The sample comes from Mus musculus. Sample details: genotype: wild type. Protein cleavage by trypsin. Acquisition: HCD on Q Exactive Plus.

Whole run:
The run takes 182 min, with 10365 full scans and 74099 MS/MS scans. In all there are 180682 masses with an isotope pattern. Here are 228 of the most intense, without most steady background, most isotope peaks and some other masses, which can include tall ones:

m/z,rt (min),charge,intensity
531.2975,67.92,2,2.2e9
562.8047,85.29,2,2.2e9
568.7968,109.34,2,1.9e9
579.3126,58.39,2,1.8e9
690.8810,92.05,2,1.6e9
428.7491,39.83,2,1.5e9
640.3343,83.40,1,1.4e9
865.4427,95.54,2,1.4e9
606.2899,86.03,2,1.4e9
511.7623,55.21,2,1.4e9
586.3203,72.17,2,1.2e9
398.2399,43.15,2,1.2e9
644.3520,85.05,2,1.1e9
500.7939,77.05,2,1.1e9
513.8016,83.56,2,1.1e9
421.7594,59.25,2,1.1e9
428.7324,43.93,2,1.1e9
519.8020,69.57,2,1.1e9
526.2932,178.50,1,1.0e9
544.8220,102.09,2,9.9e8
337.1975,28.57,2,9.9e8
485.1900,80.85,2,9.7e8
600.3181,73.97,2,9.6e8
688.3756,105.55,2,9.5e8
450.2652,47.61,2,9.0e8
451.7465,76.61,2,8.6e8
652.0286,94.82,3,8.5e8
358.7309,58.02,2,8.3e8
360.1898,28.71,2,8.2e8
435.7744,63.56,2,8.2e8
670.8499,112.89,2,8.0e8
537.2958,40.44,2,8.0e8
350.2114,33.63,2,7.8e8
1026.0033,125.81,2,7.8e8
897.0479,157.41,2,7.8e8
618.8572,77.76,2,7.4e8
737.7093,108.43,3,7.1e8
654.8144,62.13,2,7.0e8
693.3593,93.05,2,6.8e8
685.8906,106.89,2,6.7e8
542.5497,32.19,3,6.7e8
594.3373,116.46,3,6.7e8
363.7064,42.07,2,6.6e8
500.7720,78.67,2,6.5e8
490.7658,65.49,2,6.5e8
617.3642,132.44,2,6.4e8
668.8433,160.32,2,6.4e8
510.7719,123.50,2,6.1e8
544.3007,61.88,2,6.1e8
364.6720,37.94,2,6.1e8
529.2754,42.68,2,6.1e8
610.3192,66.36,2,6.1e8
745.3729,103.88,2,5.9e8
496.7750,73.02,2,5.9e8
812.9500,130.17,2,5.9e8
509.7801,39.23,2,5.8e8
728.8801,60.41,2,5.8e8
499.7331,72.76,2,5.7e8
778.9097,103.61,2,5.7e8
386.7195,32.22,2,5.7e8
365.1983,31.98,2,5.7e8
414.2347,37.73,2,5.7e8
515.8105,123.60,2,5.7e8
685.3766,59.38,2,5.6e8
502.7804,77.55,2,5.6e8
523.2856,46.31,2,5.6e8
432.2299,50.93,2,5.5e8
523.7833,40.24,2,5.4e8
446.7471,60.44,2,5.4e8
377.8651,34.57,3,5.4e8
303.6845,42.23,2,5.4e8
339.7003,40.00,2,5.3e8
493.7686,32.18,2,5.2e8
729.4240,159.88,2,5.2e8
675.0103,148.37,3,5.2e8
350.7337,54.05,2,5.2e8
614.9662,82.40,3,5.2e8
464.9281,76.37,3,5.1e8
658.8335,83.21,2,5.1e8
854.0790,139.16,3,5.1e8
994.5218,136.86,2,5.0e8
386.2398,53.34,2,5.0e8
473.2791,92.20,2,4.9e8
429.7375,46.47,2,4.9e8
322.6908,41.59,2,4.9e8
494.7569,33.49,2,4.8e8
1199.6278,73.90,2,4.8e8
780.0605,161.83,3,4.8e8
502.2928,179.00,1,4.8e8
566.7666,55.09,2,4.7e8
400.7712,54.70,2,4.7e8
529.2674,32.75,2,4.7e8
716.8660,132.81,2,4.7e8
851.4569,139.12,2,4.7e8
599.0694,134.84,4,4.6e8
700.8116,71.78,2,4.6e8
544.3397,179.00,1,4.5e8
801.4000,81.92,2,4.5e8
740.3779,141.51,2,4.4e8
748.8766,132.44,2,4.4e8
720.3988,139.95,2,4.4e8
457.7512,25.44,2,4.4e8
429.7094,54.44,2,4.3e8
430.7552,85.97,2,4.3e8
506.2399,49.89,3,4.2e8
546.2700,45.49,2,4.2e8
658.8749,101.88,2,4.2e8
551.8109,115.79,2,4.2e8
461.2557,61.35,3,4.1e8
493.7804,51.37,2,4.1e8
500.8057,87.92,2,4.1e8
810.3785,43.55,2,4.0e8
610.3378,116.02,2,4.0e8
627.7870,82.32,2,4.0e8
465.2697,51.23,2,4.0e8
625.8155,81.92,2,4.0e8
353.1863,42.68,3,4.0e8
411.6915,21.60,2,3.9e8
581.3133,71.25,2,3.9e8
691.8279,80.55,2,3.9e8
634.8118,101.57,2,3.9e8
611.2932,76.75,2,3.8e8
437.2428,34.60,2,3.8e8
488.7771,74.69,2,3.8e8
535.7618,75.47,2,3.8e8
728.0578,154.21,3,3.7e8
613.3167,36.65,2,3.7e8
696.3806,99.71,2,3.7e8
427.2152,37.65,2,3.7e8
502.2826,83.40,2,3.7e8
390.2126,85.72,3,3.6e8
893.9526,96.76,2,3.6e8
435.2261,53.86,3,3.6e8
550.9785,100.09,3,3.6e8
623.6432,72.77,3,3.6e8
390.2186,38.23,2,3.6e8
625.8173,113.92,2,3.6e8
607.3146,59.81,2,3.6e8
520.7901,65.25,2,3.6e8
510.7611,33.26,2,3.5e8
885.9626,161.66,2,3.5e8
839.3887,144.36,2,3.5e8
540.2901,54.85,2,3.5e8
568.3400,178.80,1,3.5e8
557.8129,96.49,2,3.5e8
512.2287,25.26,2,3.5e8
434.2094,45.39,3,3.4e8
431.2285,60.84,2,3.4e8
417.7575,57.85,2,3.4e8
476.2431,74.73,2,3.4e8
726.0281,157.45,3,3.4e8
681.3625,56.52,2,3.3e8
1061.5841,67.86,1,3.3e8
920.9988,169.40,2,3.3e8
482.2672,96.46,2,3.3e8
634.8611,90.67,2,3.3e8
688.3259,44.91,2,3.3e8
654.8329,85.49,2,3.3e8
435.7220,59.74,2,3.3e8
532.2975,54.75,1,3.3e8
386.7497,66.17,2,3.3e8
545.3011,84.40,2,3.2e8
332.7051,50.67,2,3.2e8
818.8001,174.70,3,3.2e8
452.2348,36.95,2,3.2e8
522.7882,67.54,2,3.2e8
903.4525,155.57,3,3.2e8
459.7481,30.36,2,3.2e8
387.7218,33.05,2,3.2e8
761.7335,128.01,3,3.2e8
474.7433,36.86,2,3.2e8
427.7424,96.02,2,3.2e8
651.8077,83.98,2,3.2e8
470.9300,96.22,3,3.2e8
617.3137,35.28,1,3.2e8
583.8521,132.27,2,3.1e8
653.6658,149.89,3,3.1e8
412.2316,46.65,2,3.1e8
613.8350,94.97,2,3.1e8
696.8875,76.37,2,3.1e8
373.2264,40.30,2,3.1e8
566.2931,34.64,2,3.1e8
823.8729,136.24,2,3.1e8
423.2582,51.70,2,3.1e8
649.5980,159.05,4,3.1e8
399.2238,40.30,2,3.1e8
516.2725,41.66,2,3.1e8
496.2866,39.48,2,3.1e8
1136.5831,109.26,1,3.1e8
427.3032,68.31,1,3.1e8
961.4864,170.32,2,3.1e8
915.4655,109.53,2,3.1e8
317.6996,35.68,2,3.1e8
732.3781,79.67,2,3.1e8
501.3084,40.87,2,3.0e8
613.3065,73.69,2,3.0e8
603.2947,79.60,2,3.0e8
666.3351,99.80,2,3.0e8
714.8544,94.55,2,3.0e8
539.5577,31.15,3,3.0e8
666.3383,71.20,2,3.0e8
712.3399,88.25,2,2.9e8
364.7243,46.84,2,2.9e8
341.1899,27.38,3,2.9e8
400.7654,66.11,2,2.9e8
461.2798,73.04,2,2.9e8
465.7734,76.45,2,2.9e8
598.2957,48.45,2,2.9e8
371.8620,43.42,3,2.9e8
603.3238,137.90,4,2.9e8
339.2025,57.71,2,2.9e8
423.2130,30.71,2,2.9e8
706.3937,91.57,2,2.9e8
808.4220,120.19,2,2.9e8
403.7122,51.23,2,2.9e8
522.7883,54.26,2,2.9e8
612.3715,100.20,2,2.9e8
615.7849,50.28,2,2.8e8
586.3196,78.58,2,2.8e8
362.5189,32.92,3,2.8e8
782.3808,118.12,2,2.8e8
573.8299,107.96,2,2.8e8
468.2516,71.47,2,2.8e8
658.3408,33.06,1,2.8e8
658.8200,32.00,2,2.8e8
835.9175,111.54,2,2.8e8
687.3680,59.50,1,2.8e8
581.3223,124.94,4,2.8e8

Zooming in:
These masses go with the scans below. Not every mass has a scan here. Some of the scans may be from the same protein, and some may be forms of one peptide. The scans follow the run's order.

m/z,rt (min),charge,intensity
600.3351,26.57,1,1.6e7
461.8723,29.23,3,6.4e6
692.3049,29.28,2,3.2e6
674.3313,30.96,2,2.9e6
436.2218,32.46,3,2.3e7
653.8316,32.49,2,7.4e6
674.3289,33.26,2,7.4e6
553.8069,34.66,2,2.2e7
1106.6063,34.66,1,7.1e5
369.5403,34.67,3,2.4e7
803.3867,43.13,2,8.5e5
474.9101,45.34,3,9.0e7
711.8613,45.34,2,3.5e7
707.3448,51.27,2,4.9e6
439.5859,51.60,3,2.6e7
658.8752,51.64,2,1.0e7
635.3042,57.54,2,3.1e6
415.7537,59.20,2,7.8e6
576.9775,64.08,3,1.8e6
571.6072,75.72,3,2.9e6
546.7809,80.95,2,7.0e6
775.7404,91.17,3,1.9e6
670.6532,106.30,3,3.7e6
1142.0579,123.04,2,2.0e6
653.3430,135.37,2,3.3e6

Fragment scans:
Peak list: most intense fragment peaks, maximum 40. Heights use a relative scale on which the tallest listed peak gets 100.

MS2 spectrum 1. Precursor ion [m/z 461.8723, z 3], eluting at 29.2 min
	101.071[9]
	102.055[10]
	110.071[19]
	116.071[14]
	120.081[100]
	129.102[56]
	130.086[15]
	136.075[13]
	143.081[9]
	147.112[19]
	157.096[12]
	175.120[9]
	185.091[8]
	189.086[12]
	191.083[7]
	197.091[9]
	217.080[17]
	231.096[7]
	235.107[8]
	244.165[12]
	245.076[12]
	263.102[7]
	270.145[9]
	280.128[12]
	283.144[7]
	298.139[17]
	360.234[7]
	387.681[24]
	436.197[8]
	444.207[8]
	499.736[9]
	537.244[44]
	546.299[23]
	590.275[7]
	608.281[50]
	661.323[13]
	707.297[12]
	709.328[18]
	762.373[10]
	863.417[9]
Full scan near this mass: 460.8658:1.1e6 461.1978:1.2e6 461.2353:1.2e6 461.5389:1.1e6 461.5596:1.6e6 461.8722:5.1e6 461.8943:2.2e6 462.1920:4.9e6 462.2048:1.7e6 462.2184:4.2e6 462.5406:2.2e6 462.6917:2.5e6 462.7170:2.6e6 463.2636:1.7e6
Peaks accounted for: [(120.08, "imm. F"), (129.10, "y1-H2O"), (546.30, "y5"), (147.11, "y1"), (130.09, "y1-NH3"), (661.32, "y6"), (762.37, "y7"), (102.06, "imm. E"), (863.42, "y8"), (235.11, "a2"), (263.10, "b2"), (360.23, "y3")]
Best hit: FDEETTN[+0.9840]GEGRK
Probability: 99%
Source protein: Tropomodulin-2 (Tmod2, Q9JKK7)

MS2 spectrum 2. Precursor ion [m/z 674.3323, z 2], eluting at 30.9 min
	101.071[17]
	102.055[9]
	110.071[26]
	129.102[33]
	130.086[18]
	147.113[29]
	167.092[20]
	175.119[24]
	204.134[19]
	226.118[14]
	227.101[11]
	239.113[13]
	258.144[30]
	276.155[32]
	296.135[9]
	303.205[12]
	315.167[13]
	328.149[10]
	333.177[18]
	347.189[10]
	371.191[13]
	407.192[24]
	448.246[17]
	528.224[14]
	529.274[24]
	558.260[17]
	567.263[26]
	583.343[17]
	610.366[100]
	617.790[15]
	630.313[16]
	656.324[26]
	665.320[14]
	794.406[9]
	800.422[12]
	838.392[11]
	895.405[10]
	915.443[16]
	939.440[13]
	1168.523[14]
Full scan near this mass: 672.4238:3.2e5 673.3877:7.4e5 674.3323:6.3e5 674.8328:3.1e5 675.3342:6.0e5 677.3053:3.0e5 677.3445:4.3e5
Peaks accounted for: [(129.10, "y1-H2O"), (276.16, "y2"), (258.14, "y2-H2O"), (147.11, "y1"), (567.26, "y9++"), (110.07, "imm. H"), (130.09, "y1-NH3"), (558.26, "y9-H2O++"), (101.07, "imm. Q"), (617.79, "y10++"), (665.32, "precursor-H2O++"), (939.44, "y8"), (838.39, "y7"), (102.06, "imm. E")]
Best hit: ITH[+57.0215]TGQVYDEK
Probability: 75%
Source protein: NADH dehydrogenase [ubiquinone] iron-sulfur protein 6, mitochondrial (Ndufs6, P52503), if the peptide is right

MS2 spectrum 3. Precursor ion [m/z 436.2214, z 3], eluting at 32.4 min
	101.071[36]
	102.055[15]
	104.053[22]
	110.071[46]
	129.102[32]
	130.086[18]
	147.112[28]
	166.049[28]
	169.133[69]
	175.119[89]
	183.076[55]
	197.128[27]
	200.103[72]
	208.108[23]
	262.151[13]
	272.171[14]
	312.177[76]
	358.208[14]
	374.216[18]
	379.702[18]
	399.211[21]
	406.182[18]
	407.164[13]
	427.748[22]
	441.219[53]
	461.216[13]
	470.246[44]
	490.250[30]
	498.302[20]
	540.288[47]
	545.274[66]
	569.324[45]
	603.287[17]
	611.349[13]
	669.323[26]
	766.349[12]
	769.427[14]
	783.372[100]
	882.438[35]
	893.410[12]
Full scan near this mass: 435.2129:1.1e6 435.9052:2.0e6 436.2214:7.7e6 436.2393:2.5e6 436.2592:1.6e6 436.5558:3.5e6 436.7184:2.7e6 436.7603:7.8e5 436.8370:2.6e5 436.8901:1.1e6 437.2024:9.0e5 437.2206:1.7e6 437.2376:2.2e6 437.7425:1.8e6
Peaks accounted for: [(783.37, "y6"), (175.12, "y1"), (312.18, "y2"), (200.10, "b2"), (169.13, "int. PV-CO"), (545.27, "y9-H2O++"), (183.08, "b2-NH3"), (441.22, "y3"), (540.29, "y4"), (110.07, "imm. H"), (101.07, "imm. Q"), (882.44, "y7"), (490.25, "y8++"), (197.13, "int. PV"), (669.32, "y5"), (102.06, "imm. E"), (766.35, "y6-NH3")]
Best hit: AQQPVNEVEHR
Probability: 99%
Source protein: NADH dehydrogenase [ubiquinone] iron-sulfur protein 6, mitochondrial (Ndufs6, P52503)

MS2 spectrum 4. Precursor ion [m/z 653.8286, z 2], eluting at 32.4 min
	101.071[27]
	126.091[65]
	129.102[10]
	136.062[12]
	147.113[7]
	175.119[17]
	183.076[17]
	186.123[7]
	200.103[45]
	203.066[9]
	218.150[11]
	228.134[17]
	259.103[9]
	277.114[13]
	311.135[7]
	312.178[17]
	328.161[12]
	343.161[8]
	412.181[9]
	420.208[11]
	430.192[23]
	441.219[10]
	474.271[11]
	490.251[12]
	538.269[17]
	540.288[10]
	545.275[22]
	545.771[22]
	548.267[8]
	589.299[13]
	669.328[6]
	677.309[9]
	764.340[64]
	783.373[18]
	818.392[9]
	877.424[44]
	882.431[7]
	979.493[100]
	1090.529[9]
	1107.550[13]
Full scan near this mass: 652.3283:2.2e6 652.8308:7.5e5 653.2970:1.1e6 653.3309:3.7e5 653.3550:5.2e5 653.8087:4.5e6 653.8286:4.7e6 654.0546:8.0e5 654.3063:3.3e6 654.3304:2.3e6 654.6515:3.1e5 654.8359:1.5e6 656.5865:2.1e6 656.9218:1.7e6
Same neutral mass as scan 3, at another charge and at about the same time. Recurring here: that scan's b2, y1, y2, y3, y4, y5, y6 and y8++.
Peaks accounted for: [(979.49, "y8"), (200.10, "b2"), (101.07, "imm. Q"), (545.77, "y9-NH3++"), (545.28, "y9-H2O++"), (783.37, "y6"), (183.08, "b2-NH3"), (175.12, "y1"), (312.18, "y2"), (1107.55, "y9"), (328.16, "b3"), (490.25, "y8++"), (441.22, "y3"), (540.29, "y4"), (1090.53, "y9-NH3"), (343.16, "int. VNE"), (311.14, "b3-NH3"), (669.33, "y5")]
Best hit: AQQPVNEVEHR
Probability: 99%
Source protein: NADH dehydrogenase [ubiquinone] iron-sulfur protein 6, mitochondrial (Ndufs6, P52503)

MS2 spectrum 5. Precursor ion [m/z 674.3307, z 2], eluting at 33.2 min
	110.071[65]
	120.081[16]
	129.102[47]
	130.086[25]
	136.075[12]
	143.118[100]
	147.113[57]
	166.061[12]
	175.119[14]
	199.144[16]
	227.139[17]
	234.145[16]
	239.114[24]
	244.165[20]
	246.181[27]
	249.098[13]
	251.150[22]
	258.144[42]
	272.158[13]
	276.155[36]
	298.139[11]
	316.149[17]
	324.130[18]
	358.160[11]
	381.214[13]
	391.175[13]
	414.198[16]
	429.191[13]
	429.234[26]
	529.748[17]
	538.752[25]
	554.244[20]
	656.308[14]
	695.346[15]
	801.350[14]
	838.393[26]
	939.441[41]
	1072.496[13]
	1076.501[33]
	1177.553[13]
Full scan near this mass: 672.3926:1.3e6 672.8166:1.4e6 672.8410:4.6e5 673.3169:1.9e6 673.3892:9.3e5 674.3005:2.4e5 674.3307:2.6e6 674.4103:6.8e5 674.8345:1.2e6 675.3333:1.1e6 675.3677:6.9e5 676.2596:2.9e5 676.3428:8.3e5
Peaks accounted for: [(143.12, "a1"), (110.07, "imm. H"), (147.11, "y1"), (129.10, "y1-H2O"), (258.14, "y2-H2O"), (939.44, "y8"), (276.16, "y2"), (1076.50, "y9"), (838.39, "y7"), (130.09, "y1-NH3"), (538.75, "y9++"), (239.11, "int. TH"), (244.17, "a2"), (554.24, "y4"), (529.75, "y9-H2O++"), (695.35, "b6"), (1177.55, "y10"), (1072.50, "b9"), (272.16, "b2"), (136.08, "imm. Y")]
Best hit: [+57.0215]-ITHTGQVYDEK
Probability: 80%
Source protein: NADH dehydrogenase [ubiquinone] iron-sulfur protein 6, mitochondrial (Ndufs6, P52503), if the peptide is right

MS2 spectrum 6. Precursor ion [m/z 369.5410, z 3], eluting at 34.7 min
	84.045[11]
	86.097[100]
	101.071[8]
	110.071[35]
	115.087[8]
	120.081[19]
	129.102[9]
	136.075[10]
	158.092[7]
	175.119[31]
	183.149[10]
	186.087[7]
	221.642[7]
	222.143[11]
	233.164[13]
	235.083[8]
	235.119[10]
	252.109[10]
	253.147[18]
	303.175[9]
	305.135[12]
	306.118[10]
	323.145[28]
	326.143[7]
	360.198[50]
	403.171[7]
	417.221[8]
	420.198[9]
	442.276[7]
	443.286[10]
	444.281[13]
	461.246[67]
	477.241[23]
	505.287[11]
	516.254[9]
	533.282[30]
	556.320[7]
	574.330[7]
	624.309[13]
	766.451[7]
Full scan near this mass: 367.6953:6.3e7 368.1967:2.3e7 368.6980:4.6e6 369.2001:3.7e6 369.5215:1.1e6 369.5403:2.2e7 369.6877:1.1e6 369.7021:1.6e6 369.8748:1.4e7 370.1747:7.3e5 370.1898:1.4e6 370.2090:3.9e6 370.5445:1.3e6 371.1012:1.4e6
Peaks accounted for: [(86.10, "imm. L/I"), (461.25, "y4"), (360.20, "y3"), (110.07, "imm. H"), (175.12, "y1"), (533.28, "b5"), (323.15, "b3"), (305.14, "b3-H2O"), (84.05, "imm. Q-NH3"), (505.29, "a5"), (252.11, "int. NH"), (306.12, "b3-NH3"), (235.12, "int. HP"), (516.25, "b5-NH3"), (420.20, "b4"), (303.18, "y2"), (101.07, "imm. Q"), (556.32, "y5-H2O"), (574.33, "y5"), (158.09, "a2"), (186.09, "b2"), (403.17, "b4-NH3"), (766.45, "y7-H2O")]
Best hit: ANHPLLTGQR
Probability: 99%
Source protein: V-type proton ATPase catalytic subunit A (Atp6v1a, P50516)

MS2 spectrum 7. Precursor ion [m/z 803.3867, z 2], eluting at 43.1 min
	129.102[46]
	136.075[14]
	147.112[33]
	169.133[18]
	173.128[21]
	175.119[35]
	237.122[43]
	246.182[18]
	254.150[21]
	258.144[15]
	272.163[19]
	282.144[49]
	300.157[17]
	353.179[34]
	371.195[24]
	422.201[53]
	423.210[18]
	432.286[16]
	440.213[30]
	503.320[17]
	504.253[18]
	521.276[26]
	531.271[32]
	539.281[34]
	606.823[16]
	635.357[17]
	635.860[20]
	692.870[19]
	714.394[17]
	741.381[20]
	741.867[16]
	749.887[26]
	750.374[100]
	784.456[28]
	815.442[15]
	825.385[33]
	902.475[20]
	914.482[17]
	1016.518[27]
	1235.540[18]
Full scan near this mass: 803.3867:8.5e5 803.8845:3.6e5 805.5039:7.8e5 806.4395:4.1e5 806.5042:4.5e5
Peaks accounted for: [(129.10, "y1-H2O"), (147.11, "y1"), (825.39, "y7"), (173.13, "a2"), (504.25, "y4")]
Best hit: SLTEAAAHPHSPEMK
Probability: 40%
Source protein: Microtubule-associated protein 2 (Map2, P20357), if the peptide is right

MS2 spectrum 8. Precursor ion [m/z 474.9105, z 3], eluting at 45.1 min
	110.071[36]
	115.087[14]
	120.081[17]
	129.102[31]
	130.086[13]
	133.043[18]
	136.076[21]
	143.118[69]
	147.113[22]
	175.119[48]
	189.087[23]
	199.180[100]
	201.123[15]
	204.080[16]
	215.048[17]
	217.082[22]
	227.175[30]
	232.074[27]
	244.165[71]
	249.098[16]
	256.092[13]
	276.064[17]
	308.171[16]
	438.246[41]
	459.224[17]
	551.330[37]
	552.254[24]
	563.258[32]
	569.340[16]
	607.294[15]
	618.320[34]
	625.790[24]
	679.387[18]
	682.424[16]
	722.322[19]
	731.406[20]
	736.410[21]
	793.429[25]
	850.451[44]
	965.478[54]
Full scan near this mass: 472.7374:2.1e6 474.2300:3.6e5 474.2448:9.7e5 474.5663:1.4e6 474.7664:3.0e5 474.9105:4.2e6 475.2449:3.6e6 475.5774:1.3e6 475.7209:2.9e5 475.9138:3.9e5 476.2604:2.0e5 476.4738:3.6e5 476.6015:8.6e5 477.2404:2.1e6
Peaks accounted for: [(199.18, "a2"), (244.17, "y2"), (965.48, "y11"), (850.45, "y10"), (438.25, "y4"), (551.33, "y5"), (110.07, "imm. H"), (563.26, "y12++"), (129.10, "y1-H2O"), (227.18, "b2"), (232.07, "int. AC[+57.0215]"), (793.43, "y9"), (147.11, "y1"), (736.41, "y8"), (133.04, "imm. C(cam)"), (679.39, "y7"), (276.06, "int. C[+57.0215]D"), (204.08, "int. AC[+57.0215]-CO"), (308.17, "int. LGH"), (130.09, "y1-NH3")]
Best hit: IIAC[+57.0215]DGGGGALGHPK
Probability: 99%
Source protein: NADH dehydrogenase [ubiquinone] iron-sulfur protein 6, mitochondrial (Ndufs6, P52503)

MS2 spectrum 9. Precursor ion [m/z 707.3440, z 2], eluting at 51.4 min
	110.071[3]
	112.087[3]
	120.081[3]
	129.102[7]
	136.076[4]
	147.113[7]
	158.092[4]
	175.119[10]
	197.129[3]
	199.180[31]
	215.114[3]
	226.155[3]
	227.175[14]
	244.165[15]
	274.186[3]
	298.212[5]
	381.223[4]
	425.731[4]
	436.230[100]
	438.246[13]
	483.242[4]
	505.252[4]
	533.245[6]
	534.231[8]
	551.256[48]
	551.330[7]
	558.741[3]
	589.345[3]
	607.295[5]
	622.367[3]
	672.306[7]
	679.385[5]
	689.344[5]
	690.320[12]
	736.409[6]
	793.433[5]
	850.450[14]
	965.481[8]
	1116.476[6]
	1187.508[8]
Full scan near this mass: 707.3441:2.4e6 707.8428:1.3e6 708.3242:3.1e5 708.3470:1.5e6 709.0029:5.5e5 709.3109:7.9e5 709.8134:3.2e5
Against scan 8, this peptide measures about 9.04 Da lighter. The peaks in common include scan 8's y2, y4, y5, y7, y8, y9, y10 and y11. Shifted by that mass, divided by the ion's charge: that scan's y12++ to 558.74.
Peaks accounted for: [(199.18, "a2"), (244.17, "y2"), (850.45, "y10"), (227.18, "b2"), (438.25, "y4"), (965.48, "y11"), (1187.51, "y13"), (551.33, "y5"), (147.11, "y1"), (129.10, "y1-H2O"), (736.41, "y8"), (1116.48, "y12"), (793.43, "y9"), (298.21, "b3"), (679.39, "y7"), (381.22, "y3"), (483.24, "y11++"), (425.73, "y10++"), (110.07, "imm. H"), (622.37, "y6"), (226.16, "y2-H2O"), (558.74, "y12++")]
Best hit: IIAC[+47.9847]DGGGGALGHPK
Probability: 90%
Source protein: NADH dehydrogenase [ubiquinone] iron-sulfur protein 6, mitochondrial (Ndufs6, P52503)

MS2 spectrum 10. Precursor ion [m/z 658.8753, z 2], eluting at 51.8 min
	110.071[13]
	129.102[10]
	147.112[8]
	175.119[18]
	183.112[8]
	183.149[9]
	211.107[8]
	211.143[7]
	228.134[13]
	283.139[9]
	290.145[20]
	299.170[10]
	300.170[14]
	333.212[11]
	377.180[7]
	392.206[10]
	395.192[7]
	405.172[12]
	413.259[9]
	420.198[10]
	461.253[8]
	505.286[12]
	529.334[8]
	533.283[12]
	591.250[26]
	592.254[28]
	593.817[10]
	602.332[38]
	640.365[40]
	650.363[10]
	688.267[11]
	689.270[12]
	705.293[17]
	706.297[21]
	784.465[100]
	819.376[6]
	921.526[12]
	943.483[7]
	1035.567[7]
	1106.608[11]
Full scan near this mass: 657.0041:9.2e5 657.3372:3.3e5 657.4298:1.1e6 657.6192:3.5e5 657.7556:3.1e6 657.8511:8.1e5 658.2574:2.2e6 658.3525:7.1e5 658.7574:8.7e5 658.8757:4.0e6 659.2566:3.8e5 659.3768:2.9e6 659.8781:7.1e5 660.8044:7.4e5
Compared with scan 6, this peptide measures about 210.13 Da heavier. The peaks in common include that scan's y1. Shifted by that mass: scan 6's b3 to 533.28 (b5 here), y5 to 784.47 (y7 here).
Peaks accounted for: [(784.47, "y7"), (602.33, "y11++"), (175.12, "y1"), (110.07, "imm. H"), (505.29, "a5"), (533.28, "b5"), (921.53, "y8"), (1106.61, "y10"), (420.20, "int. PANH"), (593.82, "y11-NH3++"), (650.36, "precursor-NH3++"), (283.14, "int. PAN"), (183.15, "a2"), (1035.57, "y9"), (211.14, "b2")]
Best hit: LPANHPLLTGQR
Probability: 99%
Source protein: V-type proton ATPase catalytic subunit A (Atp6v1a, P50516)

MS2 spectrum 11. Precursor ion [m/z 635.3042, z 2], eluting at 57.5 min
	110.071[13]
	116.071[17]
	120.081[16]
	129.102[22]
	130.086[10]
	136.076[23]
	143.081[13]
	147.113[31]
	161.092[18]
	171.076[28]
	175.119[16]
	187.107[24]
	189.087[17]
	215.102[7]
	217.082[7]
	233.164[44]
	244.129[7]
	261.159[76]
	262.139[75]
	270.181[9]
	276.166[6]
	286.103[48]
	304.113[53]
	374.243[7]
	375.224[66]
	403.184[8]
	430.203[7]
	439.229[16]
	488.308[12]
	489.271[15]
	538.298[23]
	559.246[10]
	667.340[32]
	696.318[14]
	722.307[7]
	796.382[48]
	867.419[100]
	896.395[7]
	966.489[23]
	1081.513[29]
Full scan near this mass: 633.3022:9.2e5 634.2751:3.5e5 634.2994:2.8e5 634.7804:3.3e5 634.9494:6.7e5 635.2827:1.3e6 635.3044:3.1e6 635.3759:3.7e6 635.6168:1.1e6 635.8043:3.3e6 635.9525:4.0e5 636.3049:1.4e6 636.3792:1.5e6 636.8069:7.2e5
Peaks accounted for: [(867.42, "y7"), (304.11, "b3"), (796.38, "y6"), (286.10, "b3-H2O"), (667.34, "y5"), (1081.51, "y9"), (171.08, "b2-H2O"), (187.11, "int. DV-CO"), (136.08, "imm. Y"), (538.30, "y4"), (966.49, "y8"), (161.09, "a2"), (189.09, "b2"), (175.12, "y1"), (439.23, "y3"), (403.18, "b4"), (217.08, "int. TD"), (215.10, "int. DV"), (276.17, "y2")]
Best hit: STDVAEEVYTR
Probability: 99%
Source protein: Guanine deaminase (Gda, Q9R111)

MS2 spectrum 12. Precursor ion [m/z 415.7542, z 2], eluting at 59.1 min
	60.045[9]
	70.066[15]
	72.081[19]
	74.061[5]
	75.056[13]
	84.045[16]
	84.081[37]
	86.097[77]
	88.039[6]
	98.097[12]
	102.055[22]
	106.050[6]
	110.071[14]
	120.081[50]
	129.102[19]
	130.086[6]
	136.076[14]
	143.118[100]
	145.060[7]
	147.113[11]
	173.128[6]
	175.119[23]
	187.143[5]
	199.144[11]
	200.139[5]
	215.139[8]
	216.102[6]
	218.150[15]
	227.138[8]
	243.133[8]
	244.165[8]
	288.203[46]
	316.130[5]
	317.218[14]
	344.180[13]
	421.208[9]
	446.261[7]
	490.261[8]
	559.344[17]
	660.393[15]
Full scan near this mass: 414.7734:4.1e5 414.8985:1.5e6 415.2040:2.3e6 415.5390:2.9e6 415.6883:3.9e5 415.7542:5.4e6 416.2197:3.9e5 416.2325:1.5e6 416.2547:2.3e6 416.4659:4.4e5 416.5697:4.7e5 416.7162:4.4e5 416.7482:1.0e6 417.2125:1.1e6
Peaks accounted for: [(143.12, "a1"), (86.10, "imm. L/I"), (84.08, "imm. K-NH3"), (102.06, "imm. E"), (129.10, "y1-H2O"), (72.08, "imm. V"), (559.34, "y5"), (84.05, "imm. E-H2O"), (218.15, "y2"), (660.39, "y6"), (317.22, "y3"), (344.18, "int. TLE"), (147.11, "y1"), (215.14, "int. TL"), (243.13, "int. LE"), (244.17, "a2"), (446.26, "y4"), (130.09, "y1-NH3"), (74.06, "imm. T"), (200.14, "y2-H2O"), (187.14, "int. TL-CO")]
Best hit: [+57.0215]-ITLEVAK
Probability: 90%
Source protein: V-type proton ATPase catalytic subunit A (Atp6v1a, P50516)

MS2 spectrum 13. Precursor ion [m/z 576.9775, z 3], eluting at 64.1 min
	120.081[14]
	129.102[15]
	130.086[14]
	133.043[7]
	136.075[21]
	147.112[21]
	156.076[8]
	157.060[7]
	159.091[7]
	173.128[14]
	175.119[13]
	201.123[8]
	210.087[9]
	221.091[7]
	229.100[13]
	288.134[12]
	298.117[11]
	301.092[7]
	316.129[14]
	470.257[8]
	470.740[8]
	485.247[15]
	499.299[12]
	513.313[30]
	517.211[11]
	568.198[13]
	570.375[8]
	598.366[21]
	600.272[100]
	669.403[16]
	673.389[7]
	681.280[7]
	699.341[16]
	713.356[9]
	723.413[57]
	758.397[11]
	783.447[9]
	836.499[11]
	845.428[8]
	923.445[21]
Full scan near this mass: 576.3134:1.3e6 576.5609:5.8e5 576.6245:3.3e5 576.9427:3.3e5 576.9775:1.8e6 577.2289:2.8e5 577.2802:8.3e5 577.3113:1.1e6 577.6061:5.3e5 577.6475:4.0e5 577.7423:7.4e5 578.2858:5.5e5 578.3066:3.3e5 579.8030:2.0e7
Peaks accounted for: [(513.31, "y5"), (598.37, "b5"), (669.40, "b6"), (175.12, "y1"), (499.30, "b4"), (758.40, "y7"), (783.45, "b7"), (845.43, "y8"), (570.38, "a5")]
Best hit: [+57.0215]-RTALVANTSNMPVAAR
Probability: 60%
Source protein: V-type proton ATPase catalytic subunit A (Atp6v1a, P50516), if the peptide is right

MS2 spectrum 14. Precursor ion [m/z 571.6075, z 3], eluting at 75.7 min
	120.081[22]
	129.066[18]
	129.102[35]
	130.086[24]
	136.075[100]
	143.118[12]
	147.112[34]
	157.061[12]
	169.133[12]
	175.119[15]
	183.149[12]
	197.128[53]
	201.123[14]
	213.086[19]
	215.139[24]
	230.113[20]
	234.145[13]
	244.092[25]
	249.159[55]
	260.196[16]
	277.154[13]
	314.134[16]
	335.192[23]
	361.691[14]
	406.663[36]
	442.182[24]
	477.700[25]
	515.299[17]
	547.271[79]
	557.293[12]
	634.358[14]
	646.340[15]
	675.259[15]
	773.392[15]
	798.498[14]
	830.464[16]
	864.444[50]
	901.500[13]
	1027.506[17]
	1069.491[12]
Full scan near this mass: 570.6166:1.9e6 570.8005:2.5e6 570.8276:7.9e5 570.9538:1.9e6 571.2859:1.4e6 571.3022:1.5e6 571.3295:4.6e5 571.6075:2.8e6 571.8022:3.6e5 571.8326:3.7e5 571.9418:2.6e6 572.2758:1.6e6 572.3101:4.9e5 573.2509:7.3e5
Peaks accounted for: [(547.27, "y5"), (406.66, "b7++"), (129.10, "y1-H2O"), (147.11, "y1"), (477.70, "b9++"), (442.18, "b8++"), (130.09, "y1-NH3"), (335.19, "y3"), (120.08, "imm. F"), (830.46, "y8"), (314.13, "int. PDT"), (646.34, "y6"), (675.26, "b6"), (901.50, "y9"), (234.15, "y2")]
Best hit: PGEDFEHAALVPDTSK
Probability: 99%
Source protein: Microtubule-associated protein 2 (Map2, P20357)

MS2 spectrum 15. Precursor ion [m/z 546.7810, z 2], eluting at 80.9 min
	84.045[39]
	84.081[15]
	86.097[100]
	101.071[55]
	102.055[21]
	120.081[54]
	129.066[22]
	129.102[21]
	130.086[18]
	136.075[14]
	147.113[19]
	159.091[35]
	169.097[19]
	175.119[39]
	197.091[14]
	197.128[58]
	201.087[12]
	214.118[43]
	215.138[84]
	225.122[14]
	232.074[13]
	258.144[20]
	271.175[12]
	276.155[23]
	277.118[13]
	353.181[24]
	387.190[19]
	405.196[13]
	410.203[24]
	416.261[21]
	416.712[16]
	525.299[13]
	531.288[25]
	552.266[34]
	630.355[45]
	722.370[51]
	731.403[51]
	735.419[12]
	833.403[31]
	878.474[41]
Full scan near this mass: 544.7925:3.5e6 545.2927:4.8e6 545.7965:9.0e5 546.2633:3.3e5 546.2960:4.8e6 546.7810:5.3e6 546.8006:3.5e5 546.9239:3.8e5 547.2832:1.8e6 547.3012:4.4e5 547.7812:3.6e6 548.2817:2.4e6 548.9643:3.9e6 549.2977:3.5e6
Peaks accounted for: [(86.10, "imm. L/I"), (215.14, "a2"), (101.07, "imm. Q"), (120.08, "imm. F"), (722.37, "y6"), (84.05, "imm. E-H2O"), (552.27, "y4"), (833.40, "y7-NH3"), (410.20, "b4-H2O"), (353.18, "b3-H2O"), (276.16, "y2"), (102.06, "a1"), (129.10, "y1-H2O"), (258.14, "y2-H2O"), (147.11, "y1"), (387.19, "y3-H2O"), (130.09, "y1-NH3"), (416.71, "y7-H2O++"), (84.08, "imm. K-NH3"), (225.12, "b2-H2O"), (277.12, "int. FE"), (405.20, "y3")]
Best hit: EIQGLFEEK
Probability: 99%
Source protein: Microtubule-associated protein 2 (Map2, P20357)

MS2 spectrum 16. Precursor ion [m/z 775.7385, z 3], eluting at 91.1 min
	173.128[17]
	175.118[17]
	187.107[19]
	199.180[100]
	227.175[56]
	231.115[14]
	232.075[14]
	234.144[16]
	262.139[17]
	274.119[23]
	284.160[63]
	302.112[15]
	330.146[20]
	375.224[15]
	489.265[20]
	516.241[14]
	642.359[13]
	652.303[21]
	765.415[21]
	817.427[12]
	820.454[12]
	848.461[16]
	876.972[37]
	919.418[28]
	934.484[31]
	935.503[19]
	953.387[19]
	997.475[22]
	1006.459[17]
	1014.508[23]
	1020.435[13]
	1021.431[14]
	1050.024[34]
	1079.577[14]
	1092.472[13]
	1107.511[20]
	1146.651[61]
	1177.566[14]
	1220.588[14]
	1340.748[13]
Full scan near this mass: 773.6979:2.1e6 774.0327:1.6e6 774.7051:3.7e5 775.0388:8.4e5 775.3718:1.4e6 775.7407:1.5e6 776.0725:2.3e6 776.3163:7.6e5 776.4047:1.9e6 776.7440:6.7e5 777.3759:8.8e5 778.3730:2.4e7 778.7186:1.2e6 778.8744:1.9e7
Relative to scan 8, this peptide measures about 902.48 Da heavier. Recurring here: that scan's b2. Shifted by that mass, divided by the ion's charge: scan 8's y2 to 1146.65 (y9 here), y12++ to 1014.51 (y19++ here).
Peaks accounted for: [(199.18, "a2"), (1146.65, "y9"), (227.18, "b2"), (876.97, "y17++"), (1050.02, "y20++"), (934.48, "y18++"), (1014.51, "y19++"), (765.42, "y6"), (489.27, "y4"), (262.14, "y2"), (848.46, "y16++"), (375.22, "y3"), (232.08, "int. AC[+57.0215]"), (642.36, "y10++")]
Best hit: IIAC[+57.0215]DGGGGALGHPK[+57.0215]VYINLDK
Probability: 70%
Source protein: NADH dehydrogenase [ubiquinone] iron-sulfur protein 6, mitochondrial (Ndufs6, P52503), if the peptide is right

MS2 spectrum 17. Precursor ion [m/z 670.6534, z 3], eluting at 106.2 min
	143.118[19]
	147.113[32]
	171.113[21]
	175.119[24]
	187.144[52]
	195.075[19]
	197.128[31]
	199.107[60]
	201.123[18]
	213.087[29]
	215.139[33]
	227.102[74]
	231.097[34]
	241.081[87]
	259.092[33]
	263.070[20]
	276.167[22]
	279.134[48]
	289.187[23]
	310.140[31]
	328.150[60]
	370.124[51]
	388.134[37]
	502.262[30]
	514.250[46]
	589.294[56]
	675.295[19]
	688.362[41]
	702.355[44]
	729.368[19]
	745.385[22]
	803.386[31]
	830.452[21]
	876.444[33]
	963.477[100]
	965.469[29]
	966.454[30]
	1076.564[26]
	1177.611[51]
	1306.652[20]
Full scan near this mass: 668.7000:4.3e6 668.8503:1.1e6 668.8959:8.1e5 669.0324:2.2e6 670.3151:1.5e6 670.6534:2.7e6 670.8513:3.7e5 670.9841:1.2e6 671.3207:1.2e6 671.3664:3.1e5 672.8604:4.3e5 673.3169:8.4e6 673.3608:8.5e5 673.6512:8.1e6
Peaks accounted for: none made
Best hit: no peptide assigned

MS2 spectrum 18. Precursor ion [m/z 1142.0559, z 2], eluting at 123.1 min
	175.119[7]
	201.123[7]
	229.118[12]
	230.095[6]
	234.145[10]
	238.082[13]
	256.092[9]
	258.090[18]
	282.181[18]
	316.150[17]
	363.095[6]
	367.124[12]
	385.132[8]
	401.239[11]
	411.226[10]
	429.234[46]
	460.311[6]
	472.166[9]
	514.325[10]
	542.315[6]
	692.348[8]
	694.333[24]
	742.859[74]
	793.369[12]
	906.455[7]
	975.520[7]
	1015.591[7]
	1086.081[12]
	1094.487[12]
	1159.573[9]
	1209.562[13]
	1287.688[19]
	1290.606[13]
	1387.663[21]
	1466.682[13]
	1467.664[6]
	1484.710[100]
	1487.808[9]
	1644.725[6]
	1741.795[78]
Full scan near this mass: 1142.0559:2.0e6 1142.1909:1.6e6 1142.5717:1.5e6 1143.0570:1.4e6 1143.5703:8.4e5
Peaks accounted for: [(1484.71, "y14"), (1741.80, "y16"), (742.86, "y14++"), (429.23, "b4"), (694.33, "y13++"), (1387.66, "y13"), (258.09, "int. PC[+57.0215]"), (282.18, "b3-H2O"), (316.15, "int. SVE"), (1290.61, "y12"), (1094.49, "y10"), (229.12, "int. VE"), (401.24, "a4"), (514.33, "a5"), (411.23, "b4-H2O"), (692.35, "y6"), (201.12, "b2"), (230.10, "int. PC[+57.0215]-CO"), (542.32, "b5")]
Best hit: LSVEIPC[+57.0215]PPPVSEADLSTDEK
Probability: 90%
Source protein: Microtubule-associated protein 2 (Map2, P20357)

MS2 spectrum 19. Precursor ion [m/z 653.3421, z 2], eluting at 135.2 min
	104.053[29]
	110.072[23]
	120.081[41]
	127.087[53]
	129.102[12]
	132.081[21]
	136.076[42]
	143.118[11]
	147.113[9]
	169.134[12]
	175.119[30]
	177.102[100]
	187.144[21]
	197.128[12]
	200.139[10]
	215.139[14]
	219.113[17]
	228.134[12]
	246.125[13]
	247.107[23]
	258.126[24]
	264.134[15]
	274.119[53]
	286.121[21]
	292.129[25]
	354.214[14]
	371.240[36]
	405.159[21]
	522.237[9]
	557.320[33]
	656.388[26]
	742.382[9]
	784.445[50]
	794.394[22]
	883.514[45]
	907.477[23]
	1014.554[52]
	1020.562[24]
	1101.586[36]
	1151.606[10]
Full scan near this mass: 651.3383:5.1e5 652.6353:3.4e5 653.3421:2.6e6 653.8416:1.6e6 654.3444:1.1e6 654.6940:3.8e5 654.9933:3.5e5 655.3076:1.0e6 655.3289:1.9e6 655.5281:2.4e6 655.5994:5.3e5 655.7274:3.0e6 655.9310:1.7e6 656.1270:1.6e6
Peaks accounted for: [(177.10, "a1"), (274.12, "b2-H2O"), (1014.55, "y8"), (784.45, "y6"), (883.51, "y7"), (120.08, "imm. F"), (1101.59, "y9"), (371.24, "y3"), (557.32, "y4"), (175.12, "y1"), (104.05, "imm. M"), (656.39, "y5"), (292.13, "b2"), (405.16, "b3-H2O"), (264.13, "a2"), (354.21, "y3-NH3"), (169.13, "int. PV-CO"), (197.13, "int. PV"), (228.13, "int. VQ"), (200.14, "int. VQ-CO"), (522.24, "b4")]
Best hit: [+57.0215]-FSMVQVWPVR
Probability: 85%
Source protein: V-type proton ATPase catalytic subunit A (Atp6v1a, P50516)

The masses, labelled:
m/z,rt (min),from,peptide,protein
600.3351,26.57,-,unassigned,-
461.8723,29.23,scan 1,FDEETTN[+0.9840]GEGRK,Tmod2
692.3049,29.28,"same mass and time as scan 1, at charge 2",FDEETTN[+0.9840]GEGRK,Tmod2
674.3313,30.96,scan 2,ITH[+57.0215]TGQVYDEK (uncertain),"Ndufs6, if the peptide is right"
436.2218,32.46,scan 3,AQQPVNEVEHR,Ndufs6
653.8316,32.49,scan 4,AQQPVNEVEHR,Ndufs6
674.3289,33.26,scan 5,[+57.0215]-ITHTGQVYDEK (uncertain),"Ndufs6, if the peptide is right"
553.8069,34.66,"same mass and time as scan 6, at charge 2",ANHPLLTGQR,Atp6v1a
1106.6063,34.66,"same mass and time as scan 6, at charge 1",ANHPLLTGQR,Atp6v1a
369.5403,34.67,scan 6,ANHPLLTGQR,Atp6v1a
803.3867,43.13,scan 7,SLTEAAAHPHSPEMK (only a guess),"Map2, if the peptide is right"
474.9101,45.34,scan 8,IIAC[+57.0215]DGGGGALGHPK,Ndufs6
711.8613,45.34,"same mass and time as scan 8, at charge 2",IIAC[+57.0215]DGGGGALGHPK,Ndufs6
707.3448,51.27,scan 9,IIAC[+47.9847]DGGGGALGHPK,Ndufs6
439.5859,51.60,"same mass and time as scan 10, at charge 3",LPANHPLLTGQR,Atp6v1a
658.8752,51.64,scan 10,LPANHPLLTGQR,Atp6v1a
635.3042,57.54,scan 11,STDVAEEVYTR,Gda
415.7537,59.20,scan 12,[+57.0215]-ITLEVAK,Atp6v1a
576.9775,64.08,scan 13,[+57.0215]-RTALVANTSNMPVAAR (uncertain),"Atp6v1a, if the peptide is right"
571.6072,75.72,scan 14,PGEDFEHAALVPDTSK,Map2
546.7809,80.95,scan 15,EIQGLFEEK,Map2
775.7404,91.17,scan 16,IIAC[+57.0215]DGGGGALGHPK[+57.0215]VYINLDK (uncertain),"Ndufs6, if the peptide is right"
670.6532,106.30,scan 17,unassigned,-
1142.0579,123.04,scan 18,LSVEIPC[+57.0215]PPPVSEADLSTDEK,Map2
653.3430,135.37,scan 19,[+57.0215]-FSMVQVWPVR,Atp6v1a

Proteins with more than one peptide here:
- Scans 3, 4, 8 and 9: 2 peptides of NADH dehydrogenase [ubiquinone] iron-sulfur protein 6, mitochondrial (Ndufs6, P52503). These scans cover residues 65-90 of its 116 residues. Scans 2, 5 and 16 may belong here too.
- Scans 6, 10, 12 and 19: 4 peptides of V-type proton ATPase catalytic subunit A (Atp6v1a, P50516). These scans cover residues 203-212, 221-232 and 507-513 of its 617 residues. Scan 13 may belong here too.
- Scans 14, 15 and 18: 3 peptides of Microtubule-associated protein 2 (Map2, P20357). These scans cover residues 188-203, 530-538 and 1175-1195 of its 1828 residues. Scan 7 may belong here too.